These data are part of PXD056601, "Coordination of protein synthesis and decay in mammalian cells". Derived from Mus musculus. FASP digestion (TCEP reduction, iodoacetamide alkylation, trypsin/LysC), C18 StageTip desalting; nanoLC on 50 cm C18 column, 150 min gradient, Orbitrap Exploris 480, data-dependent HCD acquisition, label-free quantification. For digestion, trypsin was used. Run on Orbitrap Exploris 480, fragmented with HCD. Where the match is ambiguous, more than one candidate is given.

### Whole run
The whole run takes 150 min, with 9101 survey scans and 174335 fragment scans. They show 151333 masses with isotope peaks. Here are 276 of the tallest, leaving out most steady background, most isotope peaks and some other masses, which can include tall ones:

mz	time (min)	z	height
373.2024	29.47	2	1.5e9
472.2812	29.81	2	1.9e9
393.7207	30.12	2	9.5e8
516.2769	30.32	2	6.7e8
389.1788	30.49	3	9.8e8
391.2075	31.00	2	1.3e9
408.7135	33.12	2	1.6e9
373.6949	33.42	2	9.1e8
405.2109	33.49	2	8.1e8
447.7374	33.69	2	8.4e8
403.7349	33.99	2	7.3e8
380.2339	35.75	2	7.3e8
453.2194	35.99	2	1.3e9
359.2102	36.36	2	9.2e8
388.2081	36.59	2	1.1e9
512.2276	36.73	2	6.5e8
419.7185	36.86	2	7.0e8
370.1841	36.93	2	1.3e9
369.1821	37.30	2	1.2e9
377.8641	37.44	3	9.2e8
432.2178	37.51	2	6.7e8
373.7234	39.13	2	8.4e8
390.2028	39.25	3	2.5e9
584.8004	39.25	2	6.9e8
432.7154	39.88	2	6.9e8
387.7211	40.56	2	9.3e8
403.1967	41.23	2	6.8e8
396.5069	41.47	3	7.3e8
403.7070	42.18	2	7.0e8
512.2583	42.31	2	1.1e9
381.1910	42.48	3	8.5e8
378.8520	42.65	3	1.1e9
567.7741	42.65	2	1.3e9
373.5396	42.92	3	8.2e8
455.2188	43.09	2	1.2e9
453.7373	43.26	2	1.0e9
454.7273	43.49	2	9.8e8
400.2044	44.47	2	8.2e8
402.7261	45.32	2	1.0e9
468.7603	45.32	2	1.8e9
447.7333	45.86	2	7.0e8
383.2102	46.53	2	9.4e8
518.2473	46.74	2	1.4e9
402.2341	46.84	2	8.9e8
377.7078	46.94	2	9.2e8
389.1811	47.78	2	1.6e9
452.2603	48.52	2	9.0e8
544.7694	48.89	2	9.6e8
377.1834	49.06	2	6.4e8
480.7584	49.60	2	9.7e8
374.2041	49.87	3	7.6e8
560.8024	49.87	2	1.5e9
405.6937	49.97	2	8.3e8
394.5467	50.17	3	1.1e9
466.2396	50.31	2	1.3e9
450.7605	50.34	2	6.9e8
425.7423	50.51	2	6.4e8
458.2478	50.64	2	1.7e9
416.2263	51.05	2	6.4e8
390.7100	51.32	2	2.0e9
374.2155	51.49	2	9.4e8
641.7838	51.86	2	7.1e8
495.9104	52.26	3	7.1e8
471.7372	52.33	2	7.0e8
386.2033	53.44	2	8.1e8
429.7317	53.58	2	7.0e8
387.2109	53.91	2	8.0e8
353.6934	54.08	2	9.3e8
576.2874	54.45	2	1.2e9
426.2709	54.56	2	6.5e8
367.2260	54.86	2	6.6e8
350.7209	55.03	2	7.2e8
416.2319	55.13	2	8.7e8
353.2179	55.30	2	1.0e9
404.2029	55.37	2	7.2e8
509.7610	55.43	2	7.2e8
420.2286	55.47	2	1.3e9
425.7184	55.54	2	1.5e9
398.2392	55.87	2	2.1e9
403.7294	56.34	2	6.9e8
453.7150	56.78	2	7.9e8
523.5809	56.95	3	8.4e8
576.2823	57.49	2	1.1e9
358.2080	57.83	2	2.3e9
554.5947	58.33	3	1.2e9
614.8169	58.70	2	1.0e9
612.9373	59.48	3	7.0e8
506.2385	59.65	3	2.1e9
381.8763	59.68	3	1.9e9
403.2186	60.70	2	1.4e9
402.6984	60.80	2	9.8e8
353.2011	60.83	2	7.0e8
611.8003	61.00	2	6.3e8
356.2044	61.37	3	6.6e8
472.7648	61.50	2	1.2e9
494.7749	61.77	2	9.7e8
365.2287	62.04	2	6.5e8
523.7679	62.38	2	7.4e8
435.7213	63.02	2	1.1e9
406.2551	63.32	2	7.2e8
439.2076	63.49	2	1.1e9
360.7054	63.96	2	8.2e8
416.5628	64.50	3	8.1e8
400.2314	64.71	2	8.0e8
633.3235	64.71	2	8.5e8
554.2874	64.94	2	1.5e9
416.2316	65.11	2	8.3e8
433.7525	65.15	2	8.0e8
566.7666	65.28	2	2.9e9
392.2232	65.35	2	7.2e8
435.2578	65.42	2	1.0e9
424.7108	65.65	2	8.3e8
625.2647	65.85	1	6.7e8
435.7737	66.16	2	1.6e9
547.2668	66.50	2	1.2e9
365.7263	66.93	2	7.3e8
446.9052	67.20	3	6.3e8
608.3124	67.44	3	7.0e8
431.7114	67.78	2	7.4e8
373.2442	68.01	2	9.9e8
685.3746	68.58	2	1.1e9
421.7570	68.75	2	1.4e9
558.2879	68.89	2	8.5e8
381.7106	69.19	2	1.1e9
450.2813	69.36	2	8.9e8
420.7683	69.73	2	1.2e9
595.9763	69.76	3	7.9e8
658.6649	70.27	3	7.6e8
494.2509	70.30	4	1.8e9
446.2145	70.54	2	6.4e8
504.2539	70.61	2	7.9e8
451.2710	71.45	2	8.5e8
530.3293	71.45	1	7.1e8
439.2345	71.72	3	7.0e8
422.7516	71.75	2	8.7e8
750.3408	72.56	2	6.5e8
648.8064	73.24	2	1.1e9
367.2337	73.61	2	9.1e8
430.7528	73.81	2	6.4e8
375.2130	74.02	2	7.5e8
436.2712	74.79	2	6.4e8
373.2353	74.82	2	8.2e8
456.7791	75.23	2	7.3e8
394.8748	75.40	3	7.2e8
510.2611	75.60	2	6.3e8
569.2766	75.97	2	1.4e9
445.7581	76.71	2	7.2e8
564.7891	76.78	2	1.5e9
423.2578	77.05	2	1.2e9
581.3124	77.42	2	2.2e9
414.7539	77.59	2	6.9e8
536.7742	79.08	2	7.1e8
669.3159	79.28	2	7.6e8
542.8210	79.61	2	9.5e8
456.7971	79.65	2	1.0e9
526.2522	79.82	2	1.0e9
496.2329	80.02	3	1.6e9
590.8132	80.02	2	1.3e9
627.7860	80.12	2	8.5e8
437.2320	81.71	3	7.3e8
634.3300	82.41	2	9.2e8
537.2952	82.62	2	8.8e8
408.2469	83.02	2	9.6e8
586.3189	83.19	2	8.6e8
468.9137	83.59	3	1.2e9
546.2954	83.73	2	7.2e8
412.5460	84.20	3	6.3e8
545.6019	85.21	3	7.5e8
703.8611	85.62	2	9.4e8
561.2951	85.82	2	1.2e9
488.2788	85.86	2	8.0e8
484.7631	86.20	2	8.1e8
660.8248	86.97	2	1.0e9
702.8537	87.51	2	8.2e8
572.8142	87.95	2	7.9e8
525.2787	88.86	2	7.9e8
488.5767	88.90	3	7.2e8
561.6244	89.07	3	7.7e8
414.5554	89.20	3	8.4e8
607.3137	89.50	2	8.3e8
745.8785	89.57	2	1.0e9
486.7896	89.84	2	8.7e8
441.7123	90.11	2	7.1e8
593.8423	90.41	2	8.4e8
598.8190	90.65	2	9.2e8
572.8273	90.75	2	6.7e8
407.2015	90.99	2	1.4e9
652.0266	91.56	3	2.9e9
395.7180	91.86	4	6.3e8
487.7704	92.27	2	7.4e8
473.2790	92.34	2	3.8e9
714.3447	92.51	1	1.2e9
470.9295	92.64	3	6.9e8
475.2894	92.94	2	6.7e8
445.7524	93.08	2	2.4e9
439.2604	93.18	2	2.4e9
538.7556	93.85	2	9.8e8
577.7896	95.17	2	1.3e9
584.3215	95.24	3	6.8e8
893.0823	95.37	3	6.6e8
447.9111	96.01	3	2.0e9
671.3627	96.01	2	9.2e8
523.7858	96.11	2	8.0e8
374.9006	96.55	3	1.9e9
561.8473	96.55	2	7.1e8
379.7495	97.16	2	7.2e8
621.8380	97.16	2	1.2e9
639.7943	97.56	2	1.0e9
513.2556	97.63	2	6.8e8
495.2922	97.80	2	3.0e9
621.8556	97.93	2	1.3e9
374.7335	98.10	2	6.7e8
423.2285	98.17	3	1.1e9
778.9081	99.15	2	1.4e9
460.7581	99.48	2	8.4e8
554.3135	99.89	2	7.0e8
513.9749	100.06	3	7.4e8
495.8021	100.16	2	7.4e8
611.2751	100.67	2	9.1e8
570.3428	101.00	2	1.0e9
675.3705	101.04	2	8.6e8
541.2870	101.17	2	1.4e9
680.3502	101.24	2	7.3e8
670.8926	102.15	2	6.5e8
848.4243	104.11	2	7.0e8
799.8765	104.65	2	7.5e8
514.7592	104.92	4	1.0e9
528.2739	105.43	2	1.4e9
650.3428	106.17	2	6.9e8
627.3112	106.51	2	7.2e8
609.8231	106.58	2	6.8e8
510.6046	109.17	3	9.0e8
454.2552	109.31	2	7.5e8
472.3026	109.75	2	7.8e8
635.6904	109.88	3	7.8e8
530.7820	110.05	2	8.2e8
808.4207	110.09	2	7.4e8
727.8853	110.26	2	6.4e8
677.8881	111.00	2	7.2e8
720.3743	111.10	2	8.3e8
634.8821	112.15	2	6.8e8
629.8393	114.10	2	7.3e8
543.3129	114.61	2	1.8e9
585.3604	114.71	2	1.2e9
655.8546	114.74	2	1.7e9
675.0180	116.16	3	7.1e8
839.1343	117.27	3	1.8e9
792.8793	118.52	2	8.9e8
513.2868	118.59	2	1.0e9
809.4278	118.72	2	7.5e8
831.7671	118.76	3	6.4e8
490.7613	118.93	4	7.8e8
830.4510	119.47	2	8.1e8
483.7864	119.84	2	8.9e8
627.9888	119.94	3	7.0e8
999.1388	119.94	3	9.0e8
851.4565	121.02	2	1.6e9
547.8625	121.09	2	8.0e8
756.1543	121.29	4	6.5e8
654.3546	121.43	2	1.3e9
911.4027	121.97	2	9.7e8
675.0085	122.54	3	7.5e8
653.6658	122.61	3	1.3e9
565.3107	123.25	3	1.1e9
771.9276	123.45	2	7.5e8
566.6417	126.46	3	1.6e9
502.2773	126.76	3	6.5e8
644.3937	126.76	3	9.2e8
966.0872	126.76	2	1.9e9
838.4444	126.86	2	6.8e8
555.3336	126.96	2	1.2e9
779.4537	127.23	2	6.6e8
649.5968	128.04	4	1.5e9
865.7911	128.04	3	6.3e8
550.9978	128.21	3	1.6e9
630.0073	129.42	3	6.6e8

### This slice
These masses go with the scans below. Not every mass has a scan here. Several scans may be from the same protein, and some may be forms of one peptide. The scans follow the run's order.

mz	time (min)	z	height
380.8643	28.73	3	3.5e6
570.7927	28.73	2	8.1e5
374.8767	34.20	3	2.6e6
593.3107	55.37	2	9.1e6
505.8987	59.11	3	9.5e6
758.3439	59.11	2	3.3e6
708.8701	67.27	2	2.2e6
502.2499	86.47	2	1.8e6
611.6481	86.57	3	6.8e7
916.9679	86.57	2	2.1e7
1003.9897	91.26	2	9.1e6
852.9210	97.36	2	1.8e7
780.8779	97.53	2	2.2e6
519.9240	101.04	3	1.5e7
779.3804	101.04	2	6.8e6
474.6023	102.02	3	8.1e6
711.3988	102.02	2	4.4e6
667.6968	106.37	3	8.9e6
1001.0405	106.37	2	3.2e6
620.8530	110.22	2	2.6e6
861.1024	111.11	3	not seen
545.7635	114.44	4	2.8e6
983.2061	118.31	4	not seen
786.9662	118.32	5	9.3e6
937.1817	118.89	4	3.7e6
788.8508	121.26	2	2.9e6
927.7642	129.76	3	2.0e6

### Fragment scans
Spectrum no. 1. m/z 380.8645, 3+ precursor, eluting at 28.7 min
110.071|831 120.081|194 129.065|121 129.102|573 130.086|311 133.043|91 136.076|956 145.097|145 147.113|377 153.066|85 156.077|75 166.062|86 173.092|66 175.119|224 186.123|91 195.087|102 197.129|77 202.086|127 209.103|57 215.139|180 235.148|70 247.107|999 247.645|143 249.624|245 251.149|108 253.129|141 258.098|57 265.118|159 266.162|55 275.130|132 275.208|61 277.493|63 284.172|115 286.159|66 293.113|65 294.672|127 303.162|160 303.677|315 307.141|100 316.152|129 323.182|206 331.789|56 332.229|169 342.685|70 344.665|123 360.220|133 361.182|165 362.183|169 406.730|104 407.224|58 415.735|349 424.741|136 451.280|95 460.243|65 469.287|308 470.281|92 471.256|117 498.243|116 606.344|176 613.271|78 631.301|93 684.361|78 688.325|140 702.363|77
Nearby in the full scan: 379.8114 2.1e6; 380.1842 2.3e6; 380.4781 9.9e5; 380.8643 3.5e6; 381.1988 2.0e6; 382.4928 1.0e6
Candidate: EYEIHHGKK - 0.99
Marked peaks: 136.076 = immonium Y, 110.071 = immonium H, 129.102 = y1-H2O, 147.113 = y1, 415.735 = y7-H2O^2, 303.677 = y5^2, 130.086 = y1-NH3, 469.287 = y4, 323.182 = HGK internal, 606.344 = y5, 332.229 = y3, 265.118 = a2, 424.741 = y7^2, 360.220 = y6^2, 451.280 = y4-H2O, 235.148 = y4^2, 293.113 = b2, 460.243 = HHGK internal, 275.208 = y2

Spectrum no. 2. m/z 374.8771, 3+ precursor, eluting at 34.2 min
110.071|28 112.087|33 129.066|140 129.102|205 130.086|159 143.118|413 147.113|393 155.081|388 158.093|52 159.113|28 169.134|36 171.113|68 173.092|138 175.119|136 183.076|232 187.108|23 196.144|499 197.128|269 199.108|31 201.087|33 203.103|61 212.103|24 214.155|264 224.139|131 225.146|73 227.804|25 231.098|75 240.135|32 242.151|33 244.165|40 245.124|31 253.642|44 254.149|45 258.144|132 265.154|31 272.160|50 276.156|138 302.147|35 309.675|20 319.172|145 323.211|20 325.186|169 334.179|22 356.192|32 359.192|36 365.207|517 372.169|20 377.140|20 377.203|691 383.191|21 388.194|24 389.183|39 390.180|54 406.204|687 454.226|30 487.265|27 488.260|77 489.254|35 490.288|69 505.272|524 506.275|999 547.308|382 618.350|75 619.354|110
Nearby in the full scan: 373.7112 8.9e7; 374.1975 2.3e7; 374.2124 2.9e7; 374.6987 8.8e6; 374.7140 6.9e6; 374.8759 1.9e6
Candidate: LLDYLNFPK - 0.90
Marked peaks: 505.272 = b4, 147.113 = y1, 129.102 = y1-H2O, 130.086 = y1-NH3, 618.350 = b5, 244.165 = y2, 487.265 = y4-H2O

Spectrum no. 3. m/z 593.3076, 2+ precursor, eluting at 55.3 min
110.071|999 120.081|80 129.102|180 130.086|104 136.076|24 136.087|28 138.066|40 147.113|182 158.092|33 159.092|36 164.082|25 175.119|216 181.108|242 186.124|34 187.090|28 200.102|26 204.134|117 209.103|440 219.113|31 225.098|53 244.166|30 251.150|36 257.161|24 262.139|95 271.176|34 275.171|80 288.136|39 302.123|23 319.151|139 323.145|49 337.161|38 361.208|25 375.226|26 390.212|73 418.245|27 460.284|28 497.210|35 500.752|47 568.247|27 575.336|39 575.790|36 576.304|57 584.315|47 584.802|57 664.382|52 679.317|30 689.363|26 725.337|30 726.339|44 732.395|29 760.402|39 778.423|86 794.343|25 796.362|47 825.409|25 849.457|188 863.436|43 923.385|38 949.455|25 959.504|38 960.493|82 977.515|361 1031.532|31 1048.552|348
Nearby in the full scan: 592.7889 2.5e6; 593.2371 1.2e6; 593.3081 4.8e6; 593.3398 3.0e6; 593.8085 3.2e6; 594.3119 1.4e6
Candidate: HAQANGFSVVR - 0.95
Marked peaks: 110.071 = immonium H, 209.103 = b2, 977.515 = y9, 1048.552 = y10, 181.108 = a2, 175.119 = y1, 849.457 = y8, 319.151 = b3-H2O, 778.423 = y7, 960.493 = y9-NH3, 120.081 = immonium F, 584.802 = parent-NH3^2, 664.382 = y6, 726.339 = b7, 760.402 = y7-H2O, 959.504 = y9-H2O, 337.161 = b3, 158.092 = y1-NH3, 1031.532 = y10-NH3, 460.284 = y4, 200.102 = AQ internal, 257.161 = y2-NH3

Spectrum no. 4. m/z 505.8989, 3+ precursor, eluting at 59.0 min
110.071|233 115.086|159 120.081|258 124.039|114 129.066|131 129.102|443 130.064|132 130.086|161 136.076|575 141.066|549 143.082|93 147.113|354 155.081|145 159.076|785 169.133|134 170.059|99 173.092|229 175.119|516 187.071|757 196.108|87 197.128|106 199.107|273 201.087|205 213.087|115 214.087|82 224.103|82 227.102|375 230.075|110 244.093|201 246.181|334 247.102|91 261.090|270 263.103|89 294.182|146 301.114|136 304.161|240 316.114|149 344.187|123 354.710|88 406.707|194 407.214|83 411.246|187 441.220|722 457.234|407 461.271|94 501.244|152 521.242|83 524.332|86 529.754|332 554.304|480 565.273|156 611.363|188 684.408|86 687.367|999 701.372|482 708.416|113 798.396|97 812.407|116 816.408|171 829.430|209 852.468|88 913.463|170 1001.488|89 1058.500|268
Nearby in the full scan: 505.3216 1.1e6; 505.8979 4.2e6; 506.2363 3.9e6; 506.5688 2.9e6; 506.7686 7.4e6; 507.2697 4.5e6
Candidate: GEEAAGGDQFIHER - 0.99
Marked peaks: 159.076 = a2, 187.071 = b2, 441.220 = y3, 175.119 = y1, 701.372 = y5, 554.304 = y4, 529.754 = y9^2, 1058.500 = y9, 120.081 = immonium F, 304.161 = y2, 110.071 = immonium H, 173.092 = EA-CO internal, 829.430 = y6, 201.087 = EA internal, 244.093 = DQ internal, 406.707 = y6-NH3^2, 115.086 = AA-CO internal, 565.273 = y10^2, 501.244 = y8^2, 316.114 = b3, 301.114 = GDQ internal, 129.066 = AG internal, 812.407 = y6-NH3, 230.075 = GGD internal, 143.082 = AA internal, 1001.488 = y8, 521.242 = y9-NH3^2
Another precursor seems to contribute: QEYDESGPSIVHR (3+, m/z 506.24): 411.246 = y3, 524.332 = y4, 611.363 = y5, 708.416 = y6, 852.468 = y8

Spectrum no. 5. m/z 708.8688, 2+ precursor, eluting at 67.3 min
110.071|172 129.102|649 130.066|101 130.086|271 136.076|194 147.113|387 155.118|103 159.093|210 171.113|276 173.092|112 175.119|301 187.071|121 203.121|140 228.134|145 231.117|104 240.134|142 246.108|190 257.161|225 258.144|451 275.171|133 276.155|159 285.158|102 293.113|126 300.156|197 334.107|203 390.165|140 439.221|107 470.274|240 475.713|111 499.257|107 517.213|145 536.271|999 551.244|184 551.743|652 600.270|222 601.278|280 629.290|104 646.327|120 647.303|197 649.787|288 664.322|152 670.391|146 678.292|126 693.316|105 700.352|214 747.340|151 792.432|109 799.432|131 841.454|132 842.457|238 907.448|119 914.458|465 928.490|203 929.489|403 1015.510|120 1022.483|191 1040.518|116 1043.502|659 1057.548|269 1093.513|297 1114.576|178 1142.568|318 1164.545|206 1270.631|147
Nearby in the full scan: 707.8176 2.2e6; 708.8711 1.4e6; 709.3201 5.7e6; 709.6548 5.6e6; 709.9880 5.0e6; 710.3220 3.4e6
Candidate: RVVDSIEDEVQK - 0.99
Marked peaks: 1043.502 = b9, 129.102 = y1-H2O, 914.458 = b8, 258.144 = y2-NH3, 147.113 = y1, 1142.568 = b10, 601.278 = y5-NH3, 130.086 = y1-NH3, 470.274 = b4, 257.161 = y2-H2O, 700.352 = parent-NH3^2, 1114.576 = a10, 1270.631 = b11, 670.391 = b6, 275.171 = y2, 799.432 = b7, 1015.510 = a9

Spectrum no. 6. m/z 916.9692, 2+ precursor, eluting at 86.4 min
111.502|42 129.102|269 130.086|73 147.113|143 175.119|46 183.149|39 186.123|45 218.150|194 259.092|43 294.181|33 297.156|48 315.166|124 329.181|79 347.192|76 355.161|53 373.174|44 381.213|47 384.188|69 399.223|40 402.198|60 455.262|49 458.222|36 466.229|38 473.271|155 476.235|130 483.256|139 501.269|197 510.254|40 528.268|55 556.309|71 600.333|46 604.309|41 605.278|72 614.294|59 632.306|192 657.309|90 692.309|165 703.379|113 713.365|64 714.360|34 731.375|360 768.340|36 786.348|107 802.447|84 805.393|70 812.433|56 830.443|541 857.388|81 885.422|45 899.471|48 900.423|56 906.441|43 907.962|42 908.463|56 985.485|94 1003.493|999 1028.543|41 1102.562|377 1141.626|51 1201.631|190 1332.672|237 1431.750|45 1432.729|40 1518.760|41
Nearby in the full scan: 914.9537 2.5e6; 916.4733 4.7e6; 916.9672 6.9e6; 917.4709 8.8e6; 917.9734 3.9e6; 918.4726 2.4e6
Candidate: KGESVMVVPTLSEEEAK - 0.99
Marked peaks: 1003.493 = y9, 830.443 = b8, 1102.562 = y10, 731.375 = b7, 129.102 = y1-H2O, 1332.672 = y12, 501.269 = b5, 218.150 = y2, 632.306 = b6, 1201.631 = y11, 692.309 = y6, 473.271 = a5, 147.113 = y1, 483.256 = b5-H2O, 476.235 = y4, 315.166 = b3, 703.379 = a7, 985.485 = y9-H2O, 657.309 = PTLSEE internal, 802.447 = a8, 329.181 = y3-H2O, 347.192 = y3, 130.086 = y1-NH3, 605.278 = y5, 805.393 = y7, 384.188 = b4-H2O, 713.365 = b7-H2O, 402.198 = b4, 614.294 = b6-H2O, 908.463 = parent-NH3^2, 812.433 = b8-H2O, 528.268 = PTLSE internal, 1141.626 = b11, 297.156 = b3-H2O, 1431.750 = y13, 186.123 = b2, 373.174 = GESV internal, 259.092 = EE internal, 906.441 = y8, 907.962 = parent-H2O^2, 604.309 = a6, 1028.543 = b10, 1518.760 = y14, 399.223 = PTLS internal, 458.222 = y4-H2O

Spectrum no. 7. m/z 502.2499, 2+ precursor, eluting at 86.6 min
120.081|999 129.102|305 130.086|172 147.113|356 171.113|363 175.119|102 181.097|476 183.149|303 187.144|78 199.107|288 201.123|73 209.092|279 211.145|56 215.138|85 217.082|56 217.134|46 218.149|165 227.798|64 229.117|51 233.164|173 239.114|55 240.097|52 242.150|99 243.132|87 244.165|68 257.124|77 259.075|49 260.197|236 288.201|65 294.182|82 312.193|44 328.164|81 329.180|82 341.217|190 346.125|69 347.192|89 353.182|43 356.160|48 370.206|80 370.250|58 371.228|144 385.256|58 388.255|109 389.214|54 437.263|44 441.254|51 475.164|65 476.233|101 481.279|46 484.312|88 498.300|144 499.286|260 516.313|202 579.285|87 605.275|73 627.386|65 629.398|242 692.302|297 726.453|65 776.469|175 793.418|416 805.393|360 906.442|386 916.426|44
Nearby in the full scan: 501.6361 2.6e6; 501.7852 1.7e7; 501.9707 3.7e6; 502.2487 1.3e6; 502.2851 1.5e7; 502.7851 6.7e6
Relative to scan 6, the neutral mass is about 829.44 Da lighter. The peaks in common include scan 6's y1, y2, y3, y4, y5, y6, y7 and y8. Moved by the same mass: scan 6's b10 to 199.107 (b2 here), b11 to 312.193 (b3 here).
Candidate: PTLSEEEAK - 0.99
Marked peaks: 181.097 = b2-H2O, 906.442 = y8, 171.113 = a2, 805.393 = y7, 147.113 = y1, 129.102 = y1-H2O, 692.302 = y6, 199.107 = b2, 130.086 = y1-NH3, 218.149 = y2, 476.233 = y4, 347.192 = y3, 329.180 = y3-H2O, 294.182 = b3-H2O, 201.123 = y2-NH3, 605.275 = y5, 346.125 = SEE internal, 475.164 = SEEE internal, 312.193 = b3

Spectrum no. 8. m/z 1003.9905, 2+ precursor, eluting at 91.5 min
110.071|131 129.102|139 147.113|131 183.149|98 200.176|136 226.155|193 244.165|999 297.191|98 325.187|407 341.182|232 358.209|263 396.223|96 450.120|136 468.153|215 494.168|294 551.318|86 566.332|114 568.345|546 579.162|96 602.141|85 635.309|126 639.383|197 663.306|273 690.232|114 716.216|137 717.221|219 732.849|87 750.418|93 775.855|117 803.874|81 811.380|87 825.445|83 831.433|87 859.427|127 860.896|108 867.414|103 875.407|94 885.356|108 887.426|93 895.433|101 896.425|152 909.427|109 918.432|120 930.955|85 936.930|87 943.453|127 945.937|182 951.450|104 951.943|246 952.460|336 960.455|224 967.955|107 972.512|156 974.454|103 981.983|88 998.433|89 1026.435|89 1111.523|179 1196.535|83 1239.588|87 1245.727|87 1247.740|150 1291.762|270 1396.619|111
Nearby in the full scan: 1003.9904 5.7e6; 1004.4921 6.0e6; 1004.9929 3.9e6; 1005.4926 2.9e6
Candidate: VAPEEHPVLLTEAPLNPK with an iron(III) ion in place of three protons (+52.911 Da) (unlocalised) - 0.40
Marked peaks: 244.165 = y2, 568.345 = y5, 325.187 = PLN internal, 1291.762 = y12, 358.209 = y3, 341.182 = y3-NH3, 639.383 = y6, 226.155 = y2-H2O, 945.937 = y17-NH3^2, 129.102 = y1-H2O, 716.216 = b6, 450.120 = b4, 147.113 = y1, 110.071 = immonium H, 579.162 = b5, 396.223 = APLN internal, 750.418 = y7-H2O, 551.318 = y5-NH3

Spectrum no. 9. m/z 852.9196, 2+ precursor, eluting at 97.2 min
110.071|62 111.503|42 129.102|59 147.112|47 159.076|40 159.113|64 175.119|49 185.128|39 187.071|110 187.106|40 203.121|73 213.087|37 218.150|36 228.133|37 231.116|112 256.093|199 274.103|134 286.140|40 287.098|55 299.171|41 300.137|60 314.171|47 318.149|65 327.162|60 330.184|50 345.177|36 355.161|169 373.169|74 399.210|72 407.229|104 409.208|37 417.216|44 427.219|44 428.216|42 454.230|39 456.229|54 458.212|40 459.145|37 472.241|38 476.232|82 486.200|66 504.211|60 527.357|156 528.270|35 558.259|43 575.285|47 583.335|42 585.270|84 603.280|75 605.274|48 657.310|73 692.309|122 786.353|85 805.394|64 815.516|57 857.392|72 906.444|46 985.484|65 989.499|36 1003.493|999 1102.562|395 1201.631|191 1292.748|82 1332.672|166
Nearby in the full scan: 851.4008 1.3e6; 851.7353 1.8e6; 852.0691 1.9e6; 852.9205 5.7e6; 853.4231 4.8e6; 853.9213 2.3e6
Compared with scan 6, this peptide measures about 128.10 Da lighter. Recurring here: scan 6's y5, y6, y7, y8, y9, y10, y11 and y12. Shifted by that mass: that scan's b3 to 187.071 (b2 here), b4 to 274.103 (b3 here), b5 to 373.169 (b4 here), b6 to 504.211 (b5 here), b7 to 603.280 (b6 here).
Candidate: GESVMVVPTLSEEEAK - 0.99
Marked peaks: 1003.493 = y9, 1102.562 = y10, 256.093 = b3-H2O, 1201.631 = y11, 355.161 = b4-H2O, 1332.672 = y12, 274.103 = b3, 692.309 = y6, 231.116 = VM internal, 187.071 = b2, 585.270 = b6-H2O, 476.232 = y4, 603.280 = b6, 373.169 = b4, 203.121 = VM-CO internal, 657.310 = PTLSEE internal, 486.200 = b5-H2O, 318.149 = SVM internal, 985.484 = y9-H2O, 159.113 = SV-CO internal, 805.394 = y7, 504.211 = b5, 300.137 = SVM-H2O internal, 129.102 = y1-H2O, 330.184 = VMV internal, 605.274 = y5, 575.285 = a6, 147.112 = y1, 906.444 = y8, 417.216 = SVMV internal, 187.106 = SV internal, 159.076 = a2, 218.150 = y2, 345.177 = a4, 528.270 = PTLSE internal

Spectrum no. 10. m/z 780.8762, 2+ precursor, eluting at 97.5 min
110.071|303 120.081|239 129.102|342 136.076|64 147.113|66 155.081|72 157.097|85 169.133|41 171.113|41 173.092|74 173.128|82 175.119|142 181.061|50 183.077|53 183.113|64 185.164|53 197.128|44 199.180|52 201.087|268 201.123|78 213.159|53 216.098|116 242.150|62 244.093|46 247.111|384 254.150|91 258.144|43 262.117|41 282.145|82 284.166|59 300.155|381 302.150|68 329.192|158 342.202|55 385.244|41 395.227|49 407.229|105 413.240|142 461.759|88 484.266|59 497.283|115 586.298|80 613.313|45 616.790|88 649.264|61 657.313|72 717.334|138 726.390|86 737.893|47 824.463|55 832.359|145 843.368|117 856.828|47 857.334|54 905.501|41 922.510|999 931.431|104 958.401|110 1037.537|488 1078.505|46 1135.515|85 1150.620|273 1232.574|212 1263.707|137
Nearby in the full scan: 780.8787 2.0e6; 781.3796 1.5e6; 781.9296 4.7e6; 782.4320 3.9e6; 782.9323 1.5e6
Candidate: AGLSPGFVDMGAEPGR - 0.99
Marked peaks: 120.081 = immonium F, 1232.574 = b13, 329.192 = y3, 832.359 = y8, 175.119 = y1, 717.334 = y7, 931.431 = y9, 616.790 = y12^2, 1135.515 = y11, 586.298 = y6, 242.150 = b3, 1078.505 = y10

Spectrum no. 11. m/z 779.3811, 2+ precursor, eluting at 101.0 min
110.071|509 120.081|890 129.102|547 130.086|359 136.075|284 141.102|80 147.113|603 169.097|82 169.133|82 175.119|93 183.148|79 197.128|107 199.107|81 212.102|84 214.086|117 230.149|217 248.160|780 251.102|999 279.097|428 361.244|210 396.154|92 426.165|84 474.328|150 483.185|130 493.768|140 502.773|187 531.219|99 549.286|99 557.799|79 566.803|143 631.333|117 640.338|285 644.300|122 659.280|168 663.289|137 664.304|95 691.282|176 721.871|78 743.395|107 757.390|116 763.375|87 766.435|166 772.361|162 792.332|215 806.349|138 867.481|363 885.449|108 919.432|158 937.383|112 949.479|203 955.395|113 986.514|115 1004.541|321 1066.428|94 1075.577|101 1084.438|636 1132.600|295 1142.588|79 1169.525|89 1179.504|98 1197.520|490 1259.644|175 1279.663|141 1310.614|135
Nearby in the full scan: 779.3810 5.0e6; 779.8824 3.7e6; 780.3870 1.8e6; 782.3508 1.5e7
Candidate: DYFGAHTYELLTK - 0.99
Marked peaks: 251.102 = a2, 120.081 = immonium F, 248.160 = y2, 1084.438 = b9, 147.113 = y1, 129.102 = y1-H2O, 110.071 = immonium H, 1197.520 = b10, 279.097 = b2, 867.481 = y7, 130.086 = y1-NH3, 1004.541 = y8, 1132.600 = y10, 640.338 = y11^2, 136.075 = immonium Y, 230.149 = y2-H2O, 792.332 = b7, 361.244 = y3, 502.773 = y8^2, 691.282 = b6, 766.435 = y6, 474.328 = y4, 566.803 = y10^2, 1279.663 = y11, 493.768 = y8-H2O^2, 663.289 = a6, 1310.614 = b11, 483.185 = b4, 631.333 = y11-H2O^2, 955.395 = b8, 937.383 = b8-H2O, 1075.577 = y9, 531.219 = HTYE internal, 1179.504 = b10-H2O, 1066.428 = b9-H2O, 1169.525 = a10, 426.165 = b3, 557.799 = y10-H2O^2, 721.871 = y12^2

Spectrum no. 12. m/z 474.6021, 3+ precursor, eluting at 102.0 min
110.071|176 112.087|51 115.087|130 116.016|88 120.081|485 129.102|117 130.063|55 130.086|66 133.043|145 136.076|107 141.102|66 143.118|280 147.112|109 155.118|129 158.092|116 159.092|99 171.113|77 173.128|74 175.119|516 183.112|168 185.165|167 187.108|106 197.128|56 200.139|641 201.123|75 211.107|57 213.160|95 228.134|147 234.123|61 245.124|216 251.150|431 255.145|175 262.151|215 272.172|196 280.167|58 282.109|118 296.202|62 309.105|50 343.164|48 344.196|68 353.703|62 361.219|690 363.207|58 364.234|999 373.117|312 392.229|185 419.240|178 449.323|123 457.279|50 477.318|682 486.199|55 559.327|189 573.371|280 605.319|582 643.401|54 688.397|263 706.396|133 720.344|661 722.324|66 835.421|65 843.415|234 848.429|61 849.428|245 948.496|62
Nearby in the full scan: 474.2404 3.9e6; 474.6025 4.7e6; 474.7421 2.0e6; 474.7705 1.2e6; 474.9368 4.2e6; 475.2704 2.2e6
Candidate: LHLLPC(+57.02)DVLVSR - 0.99
Marked peaks: 364.234 = b3, 361.219 = y3, 477.318 = b4, 175.119 = y1, 251.150 = b2, 373.117 = PC(+57.02)D internal, 573.371 = y5, 688.397 = y6, 849.428 = b7, 245.124 = y2-NH3, 262.151 = y2, 110.071 = immonium H, 185.165 = VL-CO internal, 133.043 = immonium C(cam), 449.323 = a4, 158.092 = y1-NH3, 187.108 = VS internal, 213.160 = VL internal, 344.196 = y3-NH3, 948.496 = b8, 848.429 = y7, 486.199 = LPC(+57.02)D internal, 112.087 = immonium R-NH3, 457.279 = y4-NH3

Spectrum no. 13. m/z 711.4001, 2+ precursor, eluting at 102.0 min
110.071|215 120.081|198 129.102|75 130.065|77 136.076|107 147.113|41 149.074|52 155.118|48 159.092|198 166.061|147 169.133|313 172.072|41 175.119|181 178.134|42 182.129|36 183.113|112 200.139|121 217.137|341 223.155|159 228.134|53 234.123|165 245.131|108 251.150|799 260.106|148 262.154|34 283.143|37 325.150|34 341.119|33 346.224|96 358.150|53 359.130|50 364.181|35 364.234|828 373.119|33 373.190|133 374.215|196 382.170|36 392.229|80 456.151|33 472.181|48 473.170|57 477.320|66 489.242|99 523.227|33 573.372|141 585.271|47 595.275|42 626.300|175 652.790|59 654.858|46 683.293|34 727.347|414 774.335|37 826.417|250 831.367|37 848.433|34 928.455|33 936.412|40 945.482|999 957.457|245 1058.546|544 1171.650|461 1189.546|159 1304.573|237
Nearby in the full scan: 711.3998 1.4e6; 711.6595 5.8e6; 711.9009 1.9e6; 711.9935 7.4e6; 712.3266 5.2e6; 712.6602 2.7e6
The same neutral mass as scan 12, at another charge and at about the same time. Recurring here: that scan's b2, b3, b4, y1, y2, y5 and y7.
Candidate: LHLLPC(+57.02)DVLVSR - 0.99
Marked peaks: 945.482 = y8, 364.234 = b3, 251.150 = b2, 1171.650 = y10, 110.071 = immonium H, 175.119 = y1, 223.155 = a2, 573.372 = y5, 346.224 = b3-H2O, 477.320 = b4, 585.271 = PC(+57.02)DVL internal, 654.858 = y11^2, 848.433 = y7, 262.154 = y2, 373.119 = PC(+57.02)D internal, 928.455 = y8-NH3

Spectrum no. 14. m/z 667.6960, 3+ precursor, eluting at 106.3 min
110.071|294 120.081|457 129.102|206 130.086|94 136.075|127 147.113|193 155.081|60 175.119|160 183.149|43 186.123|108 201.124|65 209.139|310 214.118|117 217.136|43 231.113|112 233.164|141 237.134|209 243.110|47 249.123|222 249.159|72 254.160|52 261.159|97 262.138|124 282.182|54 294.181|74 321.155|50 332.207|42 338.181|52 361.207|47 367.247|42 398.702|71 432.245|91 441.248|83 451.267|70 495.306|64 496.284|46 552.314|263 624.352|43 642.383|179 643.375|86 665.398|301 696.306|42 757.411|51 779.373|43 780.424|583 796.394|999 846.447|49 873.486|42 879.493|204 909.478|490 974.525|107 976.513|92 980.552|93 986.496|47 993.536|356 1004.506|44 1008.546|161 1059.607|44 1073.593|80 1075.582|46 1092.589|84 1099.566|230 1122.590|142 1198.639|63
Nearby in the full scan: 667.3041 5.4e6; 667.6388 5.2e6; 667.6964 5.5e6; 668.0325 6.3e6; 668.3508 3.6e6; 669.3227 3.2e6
Candidate: RPLQEGDIVNVDITLYR - 0.99
Marked peaks: 796.394 = b7, 780.424 = y6, 909.478 = b8, 993.536 = y8, 665.398 = y5, 552.314 = y4, 237.134 = b2-NH3, 879.493 = y7, 1008.546 = b9, 175.119 = y1, 1122.590 = b10, 136.075 = immonium Y, 214.118 = VN internal, 186.123 = VN-CO internal, 980.552 = a9, 976.513 = y8-NH3, 398.702 = b7^2, 451.267 = y3, 495.306 = b4, 254.160 = b2, 338.181 = y2, 321.155 = y2-NH3, 1075.582 = y9-NH3, 779.373 = b7-NH3, 624.352 = b5, 367.247 = b3

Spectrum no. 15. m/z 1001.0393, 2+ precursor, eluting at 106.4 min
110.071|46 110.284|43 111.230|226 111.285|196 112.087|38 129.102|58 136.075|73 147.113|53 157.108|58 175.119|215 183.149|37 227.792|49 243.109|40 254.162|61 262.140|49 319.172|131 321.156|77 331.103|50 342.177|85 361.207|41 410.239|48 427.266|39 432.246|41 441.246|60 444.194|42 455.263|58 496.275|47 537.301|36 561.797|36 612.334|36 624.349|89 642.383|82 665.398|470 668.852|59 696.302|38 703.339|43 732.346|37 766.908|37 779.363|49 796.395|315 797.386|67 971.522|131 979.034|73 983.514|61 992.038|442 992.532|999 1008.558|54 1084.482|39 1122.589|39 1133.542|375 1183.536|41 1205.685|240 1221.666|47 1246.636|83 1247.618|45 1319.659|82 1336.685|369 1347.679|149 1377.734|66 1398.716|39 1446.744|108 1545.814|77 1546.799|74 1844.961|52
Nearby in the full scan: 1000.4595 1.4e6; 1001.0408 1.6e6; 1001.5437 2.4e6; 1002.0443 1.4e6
The same neutral mass as scan 14, in a different charge state and at about the same time. The peaks in common include that scan's b2, b5, b7, b9, b10, y1 and y5.
Candidate: RPLQEGDIVNVDITLYR - 0.99
Marked peaks: 992.532 = parent-NH3^2, 665.398 = y5, 992.038 = parent-H2O^2, 1336.685 = b12, 796.395 = b7, 1205.685 = y10, 175.119 = y1, 624.349 = b5, 1319.659 = b12-NH3, 321.156 = y2-NH3, 136.075 = immonium Y, 1377.734 = y12, 254.162 = b2, 668.852 = b12^2, 157.108 = y1-H2O, 1008.558 = b9, 1844.961 = y16, 779.363 = b7-NH3, 1221.666 = b11, 1122.589 = b10, 112.087 = immonium R-NH3, 766.908 = b14-H2O^2, 561.797 = b10^2

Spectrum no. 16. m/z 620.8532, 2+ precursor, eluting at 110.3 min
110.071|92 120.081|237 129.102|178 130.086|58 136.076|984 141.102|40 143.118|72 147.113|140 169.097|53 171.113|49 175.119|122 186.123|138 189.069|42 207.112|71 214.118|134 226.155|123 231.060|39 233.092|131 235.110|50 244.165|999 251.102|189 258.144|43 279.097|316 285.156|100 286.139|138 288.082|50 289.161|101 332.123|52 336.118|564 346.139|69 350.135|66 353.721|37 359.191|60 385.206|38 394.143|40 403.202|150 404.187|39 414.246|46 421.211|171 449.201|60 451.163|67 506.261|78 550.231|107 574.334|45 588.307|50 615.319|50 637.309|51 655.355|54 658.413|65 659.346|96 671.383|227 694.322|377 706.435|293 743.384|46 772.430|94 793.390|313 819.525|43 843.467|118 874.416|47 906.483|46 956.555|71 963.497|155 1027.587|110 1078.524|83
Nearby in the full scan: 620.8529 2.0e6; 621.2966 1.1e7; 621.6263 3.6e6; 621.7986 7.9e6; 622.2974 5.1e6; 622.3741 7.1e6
Candidate: NVALALAALDGGR - 0.99
Marked peaks: 186.123 = a2, 214.118 = b2, 175.119 = y1, 843.467 = y9, 1027.587 = y11, 289.161 = y3, 285.156 = b3, 659.346 = y7, 772.430 = y8, 956.555 = y10, 588.307 = y6, 404.187 = y4
Another precursor seems to contribute: YDGLVGMFDPK (2+, m/z 621.30): 147.113 = y1, 244.165 = y2, 279.097 = b2, 336.118 = b3, 359.191 = y3, 449.201 = b4, 506.261 = y4, 694.322 = y6, 793.390 = y7, 963.497 = y9, 1078.524 = y10

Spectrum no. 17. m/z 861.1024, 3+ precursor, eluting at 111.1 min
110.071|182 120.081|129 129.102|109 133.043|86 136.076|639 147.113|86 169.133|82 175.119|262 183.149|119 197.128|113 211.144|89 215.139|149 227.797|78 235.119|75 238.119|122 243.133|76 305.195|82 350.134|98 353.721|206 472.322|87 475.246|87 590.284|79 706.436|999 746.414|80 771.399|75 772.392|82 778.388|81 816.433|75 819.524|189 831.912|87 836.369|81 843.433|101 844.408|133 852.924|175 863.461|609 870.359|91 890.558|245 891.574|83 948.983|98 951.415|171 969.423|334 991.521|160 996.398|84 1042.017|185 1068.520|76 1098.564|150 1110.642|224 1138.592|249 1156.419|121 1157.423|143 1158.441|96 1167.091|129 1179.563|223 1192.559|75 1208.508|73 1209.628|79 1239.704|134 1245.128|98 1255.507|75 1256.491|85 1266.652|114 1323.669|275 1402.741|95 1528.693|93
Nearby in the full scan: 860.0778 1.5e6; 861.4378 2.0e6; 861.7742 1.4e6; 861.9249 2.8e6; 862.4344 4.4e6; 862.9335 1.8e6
Candidate: DSGDGVTHTVPIYEGYALPHAILR - 0.99
Marked peaks: 706.436 = y6, 136.076 = immonium Y, 969.423 = b10, 175.119 = y1, 890.558 = y8, 1110.642 = y10, 1179.563 = b12, 353.721 = y6^2, 819.524 = y7, 110.071 = immonium H, 951.415 = b10-H2O, 183.149 = PI-CO internal, 197.128 = VP internal, 350.134 = YEG internal, 1402.741 = y12, 1528.693 = b15, 870.359 = b9, 211.144 = PI internal, 472.322 = y4, 305.195 = y5^2, 169.133 = VP-CO internal, 590.284 = b12^2, 235.119 = PH internal

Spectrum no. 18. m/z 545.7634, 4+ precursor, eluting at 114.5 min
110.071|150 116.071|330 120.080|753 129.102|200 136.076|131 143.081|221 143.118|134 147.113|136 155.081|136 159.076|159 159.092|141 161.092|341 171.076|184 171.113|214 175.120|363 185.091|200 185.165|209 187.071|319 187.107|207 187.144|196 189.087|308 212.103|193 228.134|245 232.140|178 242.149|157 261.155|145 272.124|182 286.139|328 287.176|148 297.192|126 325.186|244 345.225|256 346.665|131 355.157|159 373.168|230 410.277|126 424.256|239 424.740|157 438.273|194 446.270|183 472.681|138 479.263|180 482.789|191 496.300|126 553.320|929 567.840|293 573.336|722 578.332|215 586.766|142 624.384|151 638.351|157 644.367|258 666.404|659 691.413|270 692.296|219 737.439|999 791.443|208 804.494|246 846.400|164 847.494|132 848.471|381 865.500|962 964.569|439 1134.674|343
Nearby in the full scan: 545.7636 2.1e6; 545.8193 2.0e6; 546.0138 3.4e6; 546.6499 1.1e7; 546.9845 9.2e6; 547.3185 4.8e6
Candidate: PGGLLLGDEAPNFEANTTIGR plus a calcium ion in place of two protons (+37.947 Da), site not determined - 0.40
Marked peaks: 120.080 = immonium F, 175.120 = y1, 345.225 = y3, 325.186 = b4, 438.273 = b5, 212.103 = b3, 446.270 = y4, 232.140 = y2, 155.081 = b2, 410.277 = a5, 297.192 = a4

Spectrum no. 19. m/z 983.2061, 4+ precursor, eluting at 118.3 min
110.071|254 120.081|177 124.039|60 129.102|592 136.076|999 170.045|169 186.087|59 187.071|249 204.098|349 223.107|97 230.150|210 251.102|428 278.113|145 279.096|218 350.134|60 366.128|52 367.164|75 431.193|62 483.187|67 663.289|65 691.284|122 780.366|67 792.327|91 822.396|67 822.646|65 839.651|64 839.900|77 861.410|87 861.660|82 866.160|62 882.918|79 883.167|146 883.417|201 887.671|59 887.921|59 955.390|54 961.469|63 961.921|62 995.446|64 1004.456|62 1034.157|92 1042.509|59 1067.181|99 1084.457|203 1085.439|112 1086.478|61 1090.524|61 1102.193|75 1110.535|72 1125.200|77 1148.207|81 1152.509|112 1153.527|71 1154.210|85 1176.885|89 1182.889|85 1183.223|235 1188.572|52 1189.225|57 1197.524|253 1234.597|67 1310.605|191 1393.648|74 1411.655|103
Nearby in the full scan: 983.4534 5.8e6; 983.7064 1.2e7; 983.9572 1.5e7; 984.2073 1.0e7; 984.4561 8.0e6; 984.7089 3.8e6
Relative to scan 11, this peptide measures about 2372.05 Da heavier. The peaks in common include that scan's b2, b4, b6, b7, b8, b9, b10 and b11.
Candidate: DYFGAHTYELLTKPGEFIHTNWTGHGGSVSSSSYIA - 0.90
Marked peaks: 136.076 = immonium Y, 251.102 = a2, 110.071 = immonium H, 1197.524 = b10, 279.096 = b2, 1084.457 = b9, 1310.605 = b11, 120.081 = immonium F, 691.284 = b6, 1411.655 = b12, 792.327 = b7, 1393.648 = b12-H2O, 1110.535 = b19^2, 483.187 = b4, 663.289 = a6, 431.193 = PGEF internal, 955.390 = b8

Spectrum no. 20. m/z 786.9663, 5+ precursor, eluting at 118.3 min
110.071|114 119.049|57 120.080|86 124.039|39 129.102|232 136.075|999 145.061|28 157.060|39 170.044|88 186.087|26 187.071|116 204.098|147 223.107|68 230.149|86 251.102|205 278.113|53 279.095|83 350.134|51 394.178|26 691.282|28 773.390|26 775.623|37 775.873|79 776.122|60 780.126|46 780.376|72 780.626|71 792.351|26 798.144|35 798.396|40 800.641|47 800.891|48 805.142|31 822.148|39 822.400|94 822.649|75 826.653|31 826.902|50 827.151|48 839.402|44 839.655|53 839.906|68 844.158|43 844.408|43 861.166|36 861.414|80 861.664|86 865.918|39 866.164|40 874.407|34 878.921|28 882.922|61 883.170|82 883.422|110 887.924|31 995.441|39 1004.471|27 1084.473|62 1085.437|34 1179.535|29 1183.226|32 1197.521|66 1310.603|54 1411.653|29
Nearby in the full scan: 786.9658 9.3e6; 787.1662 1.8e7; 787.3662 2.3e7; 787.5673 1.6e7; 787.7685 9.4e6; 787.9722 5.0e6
Compared with scan 11, the neutral mass is about 2373.05 Da heavier. Recurring here: that scan's b2, b6, b10 and b11.
Candidate: DYFGAHTYELLTKPGEFIHTNWTGHGGSVSSSSYNA - 0.60
Marked peaks: 136.075 = immonium Y, 251.102 = a2, 204.098 = y2, 187.071 = y2-NH3, 110.071 = immonium H, 120.080 = immonium F, 230.149 = TK internal, 279.095 = b2, 1197.521 = b10, 1310.603 = b11, 278.113 = YN internal, 350.134 = y3-NH3, 1411.653 = b12, 691.282 = b6, 145.061 = GS internal, 186.087 = y2-H2O

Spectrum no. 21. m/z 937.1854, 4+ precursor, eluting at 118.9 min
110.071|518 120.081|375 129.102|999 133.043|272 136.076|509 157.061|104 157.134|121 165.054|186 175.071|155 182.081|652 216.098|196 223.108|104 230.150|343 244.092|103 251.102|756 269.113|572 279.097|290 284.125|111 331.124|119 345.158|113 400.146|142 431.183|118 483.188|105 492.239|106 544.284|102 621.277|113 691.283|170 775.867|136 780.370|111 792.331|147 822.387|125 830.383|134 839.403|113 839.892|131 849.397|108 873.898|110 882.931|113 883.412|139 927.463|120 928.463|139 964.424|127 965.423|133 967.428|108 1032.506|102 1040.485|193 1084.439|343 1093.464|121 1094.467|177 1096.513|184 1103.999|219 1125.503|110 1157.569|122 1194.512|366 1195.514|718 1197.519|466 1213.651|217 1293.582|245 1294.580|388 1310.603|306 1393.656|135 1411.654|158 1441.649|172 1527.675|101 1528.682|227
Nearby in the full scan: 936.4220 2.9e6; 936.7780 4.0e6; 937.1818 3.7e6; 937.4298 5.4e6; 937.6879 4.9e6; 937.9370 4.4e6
Against scan 19, this peptide measures about 184.08 Da lighter. Recurring here: that scan's b2, b4, b6, b7, b9, b10, b11 and b12.
Candidate: DYFGAHTYELLTKPGEFIHTNWTGHGGSVSSSSY - 0.90
Marked peaks: 251.102 = a2, 182.081 = y1, 269.113 = y2, 110.071 = immonium H, 136.076 = immonium Y, 1197.519 = b10, 120.081 = immonium F, 230.150 = TK internal, 1084.439 = b9, 1310.603 = b11, 279.097 = b2, 1103.999 = y21^2, 216.098 = TN internal, 691.283 = b6, 1411.654 = b12, 175.071 = SS internal, 792.331 = b7, 345.158 = WTG internal, 284.125 = PGE internal, 483.188 = b4, 157.061 = SS-H2O internal

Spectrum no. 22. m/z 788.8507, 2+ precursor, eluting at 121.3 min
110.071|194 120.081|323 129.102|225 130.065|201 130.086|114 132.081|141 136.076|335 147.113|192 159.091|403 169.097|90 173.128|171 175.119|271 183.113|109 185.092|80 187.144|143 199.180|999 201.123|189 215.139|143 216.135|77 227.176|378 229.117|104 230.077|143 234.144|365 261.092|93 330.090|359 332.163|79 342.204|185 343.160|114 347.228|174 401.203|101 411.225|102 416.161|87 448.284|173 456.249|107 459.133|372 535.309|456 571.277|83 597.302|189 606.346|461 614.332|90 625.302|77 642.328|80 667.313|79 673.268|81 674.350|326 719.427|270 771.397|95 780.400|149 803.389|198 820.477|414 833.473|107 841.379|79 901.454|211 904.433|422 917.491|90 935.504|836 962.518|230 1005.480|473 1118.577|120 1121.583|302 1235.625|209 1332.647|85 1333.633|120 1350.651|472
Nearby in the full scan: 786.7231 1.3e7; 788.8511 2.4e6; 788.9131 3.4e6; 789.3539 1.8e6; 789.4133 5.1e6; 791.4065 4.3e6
Candidate: C(+39.99)WELTTEGEEIAR - 0.75
Marked peaks: 1005.480 = y9, 904.433 = y8, 159.091 = immonium W, 459.133 = b3, 330.090 = b2, 674.350 = y6, 175.119 = y1, 803.389 = y7, 1118.577 = y10, 673.268 = b5

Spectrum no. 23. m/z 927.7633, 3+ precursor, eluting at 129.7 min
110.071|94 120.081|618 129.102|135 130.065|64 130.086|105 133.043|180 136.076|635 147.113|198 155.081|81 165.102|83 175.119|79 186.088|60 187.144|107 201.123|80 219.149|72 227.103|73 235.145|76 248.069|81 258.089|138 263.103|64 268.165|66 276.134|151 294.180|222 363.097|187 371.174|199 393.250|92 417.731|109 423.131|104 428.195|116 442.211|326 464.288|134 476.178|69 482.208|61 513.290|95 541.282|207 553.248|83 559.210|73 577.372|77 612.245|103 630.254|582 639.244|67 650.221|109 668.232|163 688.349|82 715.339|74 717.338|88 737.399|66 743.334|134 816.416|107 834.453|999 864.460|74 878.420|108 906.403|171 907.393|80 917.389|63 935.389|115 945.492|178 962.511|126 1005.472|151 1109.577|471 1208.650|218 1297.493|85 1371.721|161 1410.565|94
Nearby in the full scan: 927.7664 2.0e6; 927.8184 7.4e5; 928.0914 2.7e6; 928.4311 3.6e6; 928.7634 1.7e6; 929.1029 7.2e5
Candidate: FDC(+57.02)SSAPGIC(+57.02)SDLYVFQPC(+57.02)LAVFK - 0.99
Marked peaks: 834.453 = y7, 136.076 = immonium Y, 120.081 = immonium F, 630.254 = PGIC(+57.02)SD internal, 1109.577 = y9, 442.211 = PC(+57.02)LA internal, 294.180 = y2, 1208.650 = y10, 541.282 = PC(+57.02)LAV internal, 371.174 = PC(+57.02)L internal, 147.113 = y1, 363.097 = DC(+57.02)S internal, 133.043 = immonium C(cam), 945.492 = y8-NH3, 668.232 = b6, 1371.721 = y11, 276.134 = FQ internal, 258.089 = PC(+57.02) internal, 129.102 = y1-H2O, 464.288 = y4, 962.511 = y8, 428.195 = PGIC(+57.02) internal, 935.389 = b9, 650.221 = b6-H2O, 417.731 = y7^2, 130.086 = y1-NH3, 423.131 = b3, 1410.565 = b13, 393.250 = y3, 1297.493 = b12, 688.349 = PC(+57.02)LAVF internal, 248.069 = C(+57.02)S internal, 155.081 = PG internal, 907.393 = a9, 577.372 = y5, 476.178 = IC(+57.02)SD internal, 737.399 = y6, 268.165 = PGI internal, 263.103 = b2, 917.389 = b9-H2O

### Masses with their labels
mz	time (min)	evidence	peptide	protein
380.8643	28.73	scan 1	EYEIHHGKK	Dnajc10
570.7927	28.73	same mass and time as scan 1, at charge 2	EYEIHHGKK	Dnajc10
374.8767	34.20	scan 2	LLDYLNFPK	a variant or close relative of Metap1
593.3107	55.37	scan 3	HAQANGFSVVR	Metap1
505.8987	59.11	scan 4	GEEAAGGDQFIHER	Dnph1
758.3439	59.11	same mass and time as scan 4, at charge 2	GEEAAGGDQFIHER	Dnph1
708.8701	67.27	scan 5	RVVDSIEDEVQK	Farsa
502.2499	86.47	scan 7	PTLSEEEAK	Prdx6
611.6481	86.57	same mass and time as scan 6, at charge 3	KGESVMVVPTLSEEEAK	Prdx6
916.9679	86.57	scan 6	KGESVMVVPTLSEEEAK	Prdx6
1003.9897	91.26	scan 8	VAPEEHPVLLTEAPLNPK, carrying an iron(III) ion in place of three protons (+52.911 Da) at an undetermined site (only a guess)	Actg1 (or a close relative), if the peptide is right
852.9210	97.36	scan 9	GESVMVVPTLSEEEAK	Prdx6
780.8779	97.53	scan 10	AGLSPGFVDMGAEPGR	Lpcat4
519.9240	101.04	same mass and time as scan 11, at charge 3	DYFGAHTYELLTK	Pgd
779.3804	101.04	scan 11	DYFGAHTYELLTK	Pgd
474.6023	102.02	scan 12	LHLLPC(+57.02)DVLVSR	Rnaseh2c
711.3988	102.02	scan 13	LHLLPC(+57.02)DVLVSR	Rnaseh2c
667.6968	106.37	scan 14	RPLQEGDIVNVDITLYR	Metap1
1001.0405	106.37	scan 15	RPLQEGDIVNVDITLYR	Metap1
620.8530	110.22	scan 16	NVALALAALDGGR	Lpcat4
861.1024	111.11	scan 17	DSGDGVTHTVPIYEGYALPHAILR	Actg1 (or a close relative)
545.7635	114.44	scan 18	PGGLLLGDEAPNFEANTTIGR, carrying a calcium ion in place of two protons (+37.947 Da) at an undetermined site (only a guess)	Prdx6, if the peptide is right
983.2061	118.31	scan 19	DYFGAHTYELLTKPGEFIHTNWTGHGGSVSSSSYIA	a variant or close relative of Pgd
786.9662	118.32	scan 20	DYFGAHTYELLTKPGEFIHTNWTGHGGSVSSSSYNA (uncertain)	Pgd, if the peptide is right
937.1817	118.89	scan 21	DYFGAHTYELLTKPGEFIHTNWTGHGGSVSSSSY	Pgd
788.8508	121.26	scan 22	C(+39.99)WELTTEGEEIAR (uncertain)	Farsa, if the peptide is right
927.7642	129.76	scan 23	FDC(+57.02)SSAPGIC(+57.02)SDLYVFQPC(+57.02)LAVFK	Dnajc10

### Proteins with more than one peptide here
- Scans 1 and 23: 2 peptides of DnaJ homolog subfamily C member 10 (Dnajc10, Q9DC23). These scans cover residues 401-424 and 430-438 of its 793 residues.
- Scans 2, 3, 14 and 15: 3 peptides of Methionine aminopeptidase 1 (Metap1, Q8BP48) or of its close relatives.
- Scans 6, 7 and 9: 3 peptides of Peroxiredoxin-6 (Prdx6, O08709). These scans cover residues 183-199 of its 224 residues. Scan 18 may belong here too.
- Scans 10 and 16: 2 peptides of Lysophospholipid acyltransferase LPCAT4 (Lpcat4, Q6NVG1). These scans cover residues 336-351 and 391-403 of its 524 residues.
- Scans 11, 19 and 21: 3 peptides of 6-phosphogluconate dehydrogenase, decarboxylating (Pgd, Q9DCD0) or of its close relatives. Scan 20 may belong here too.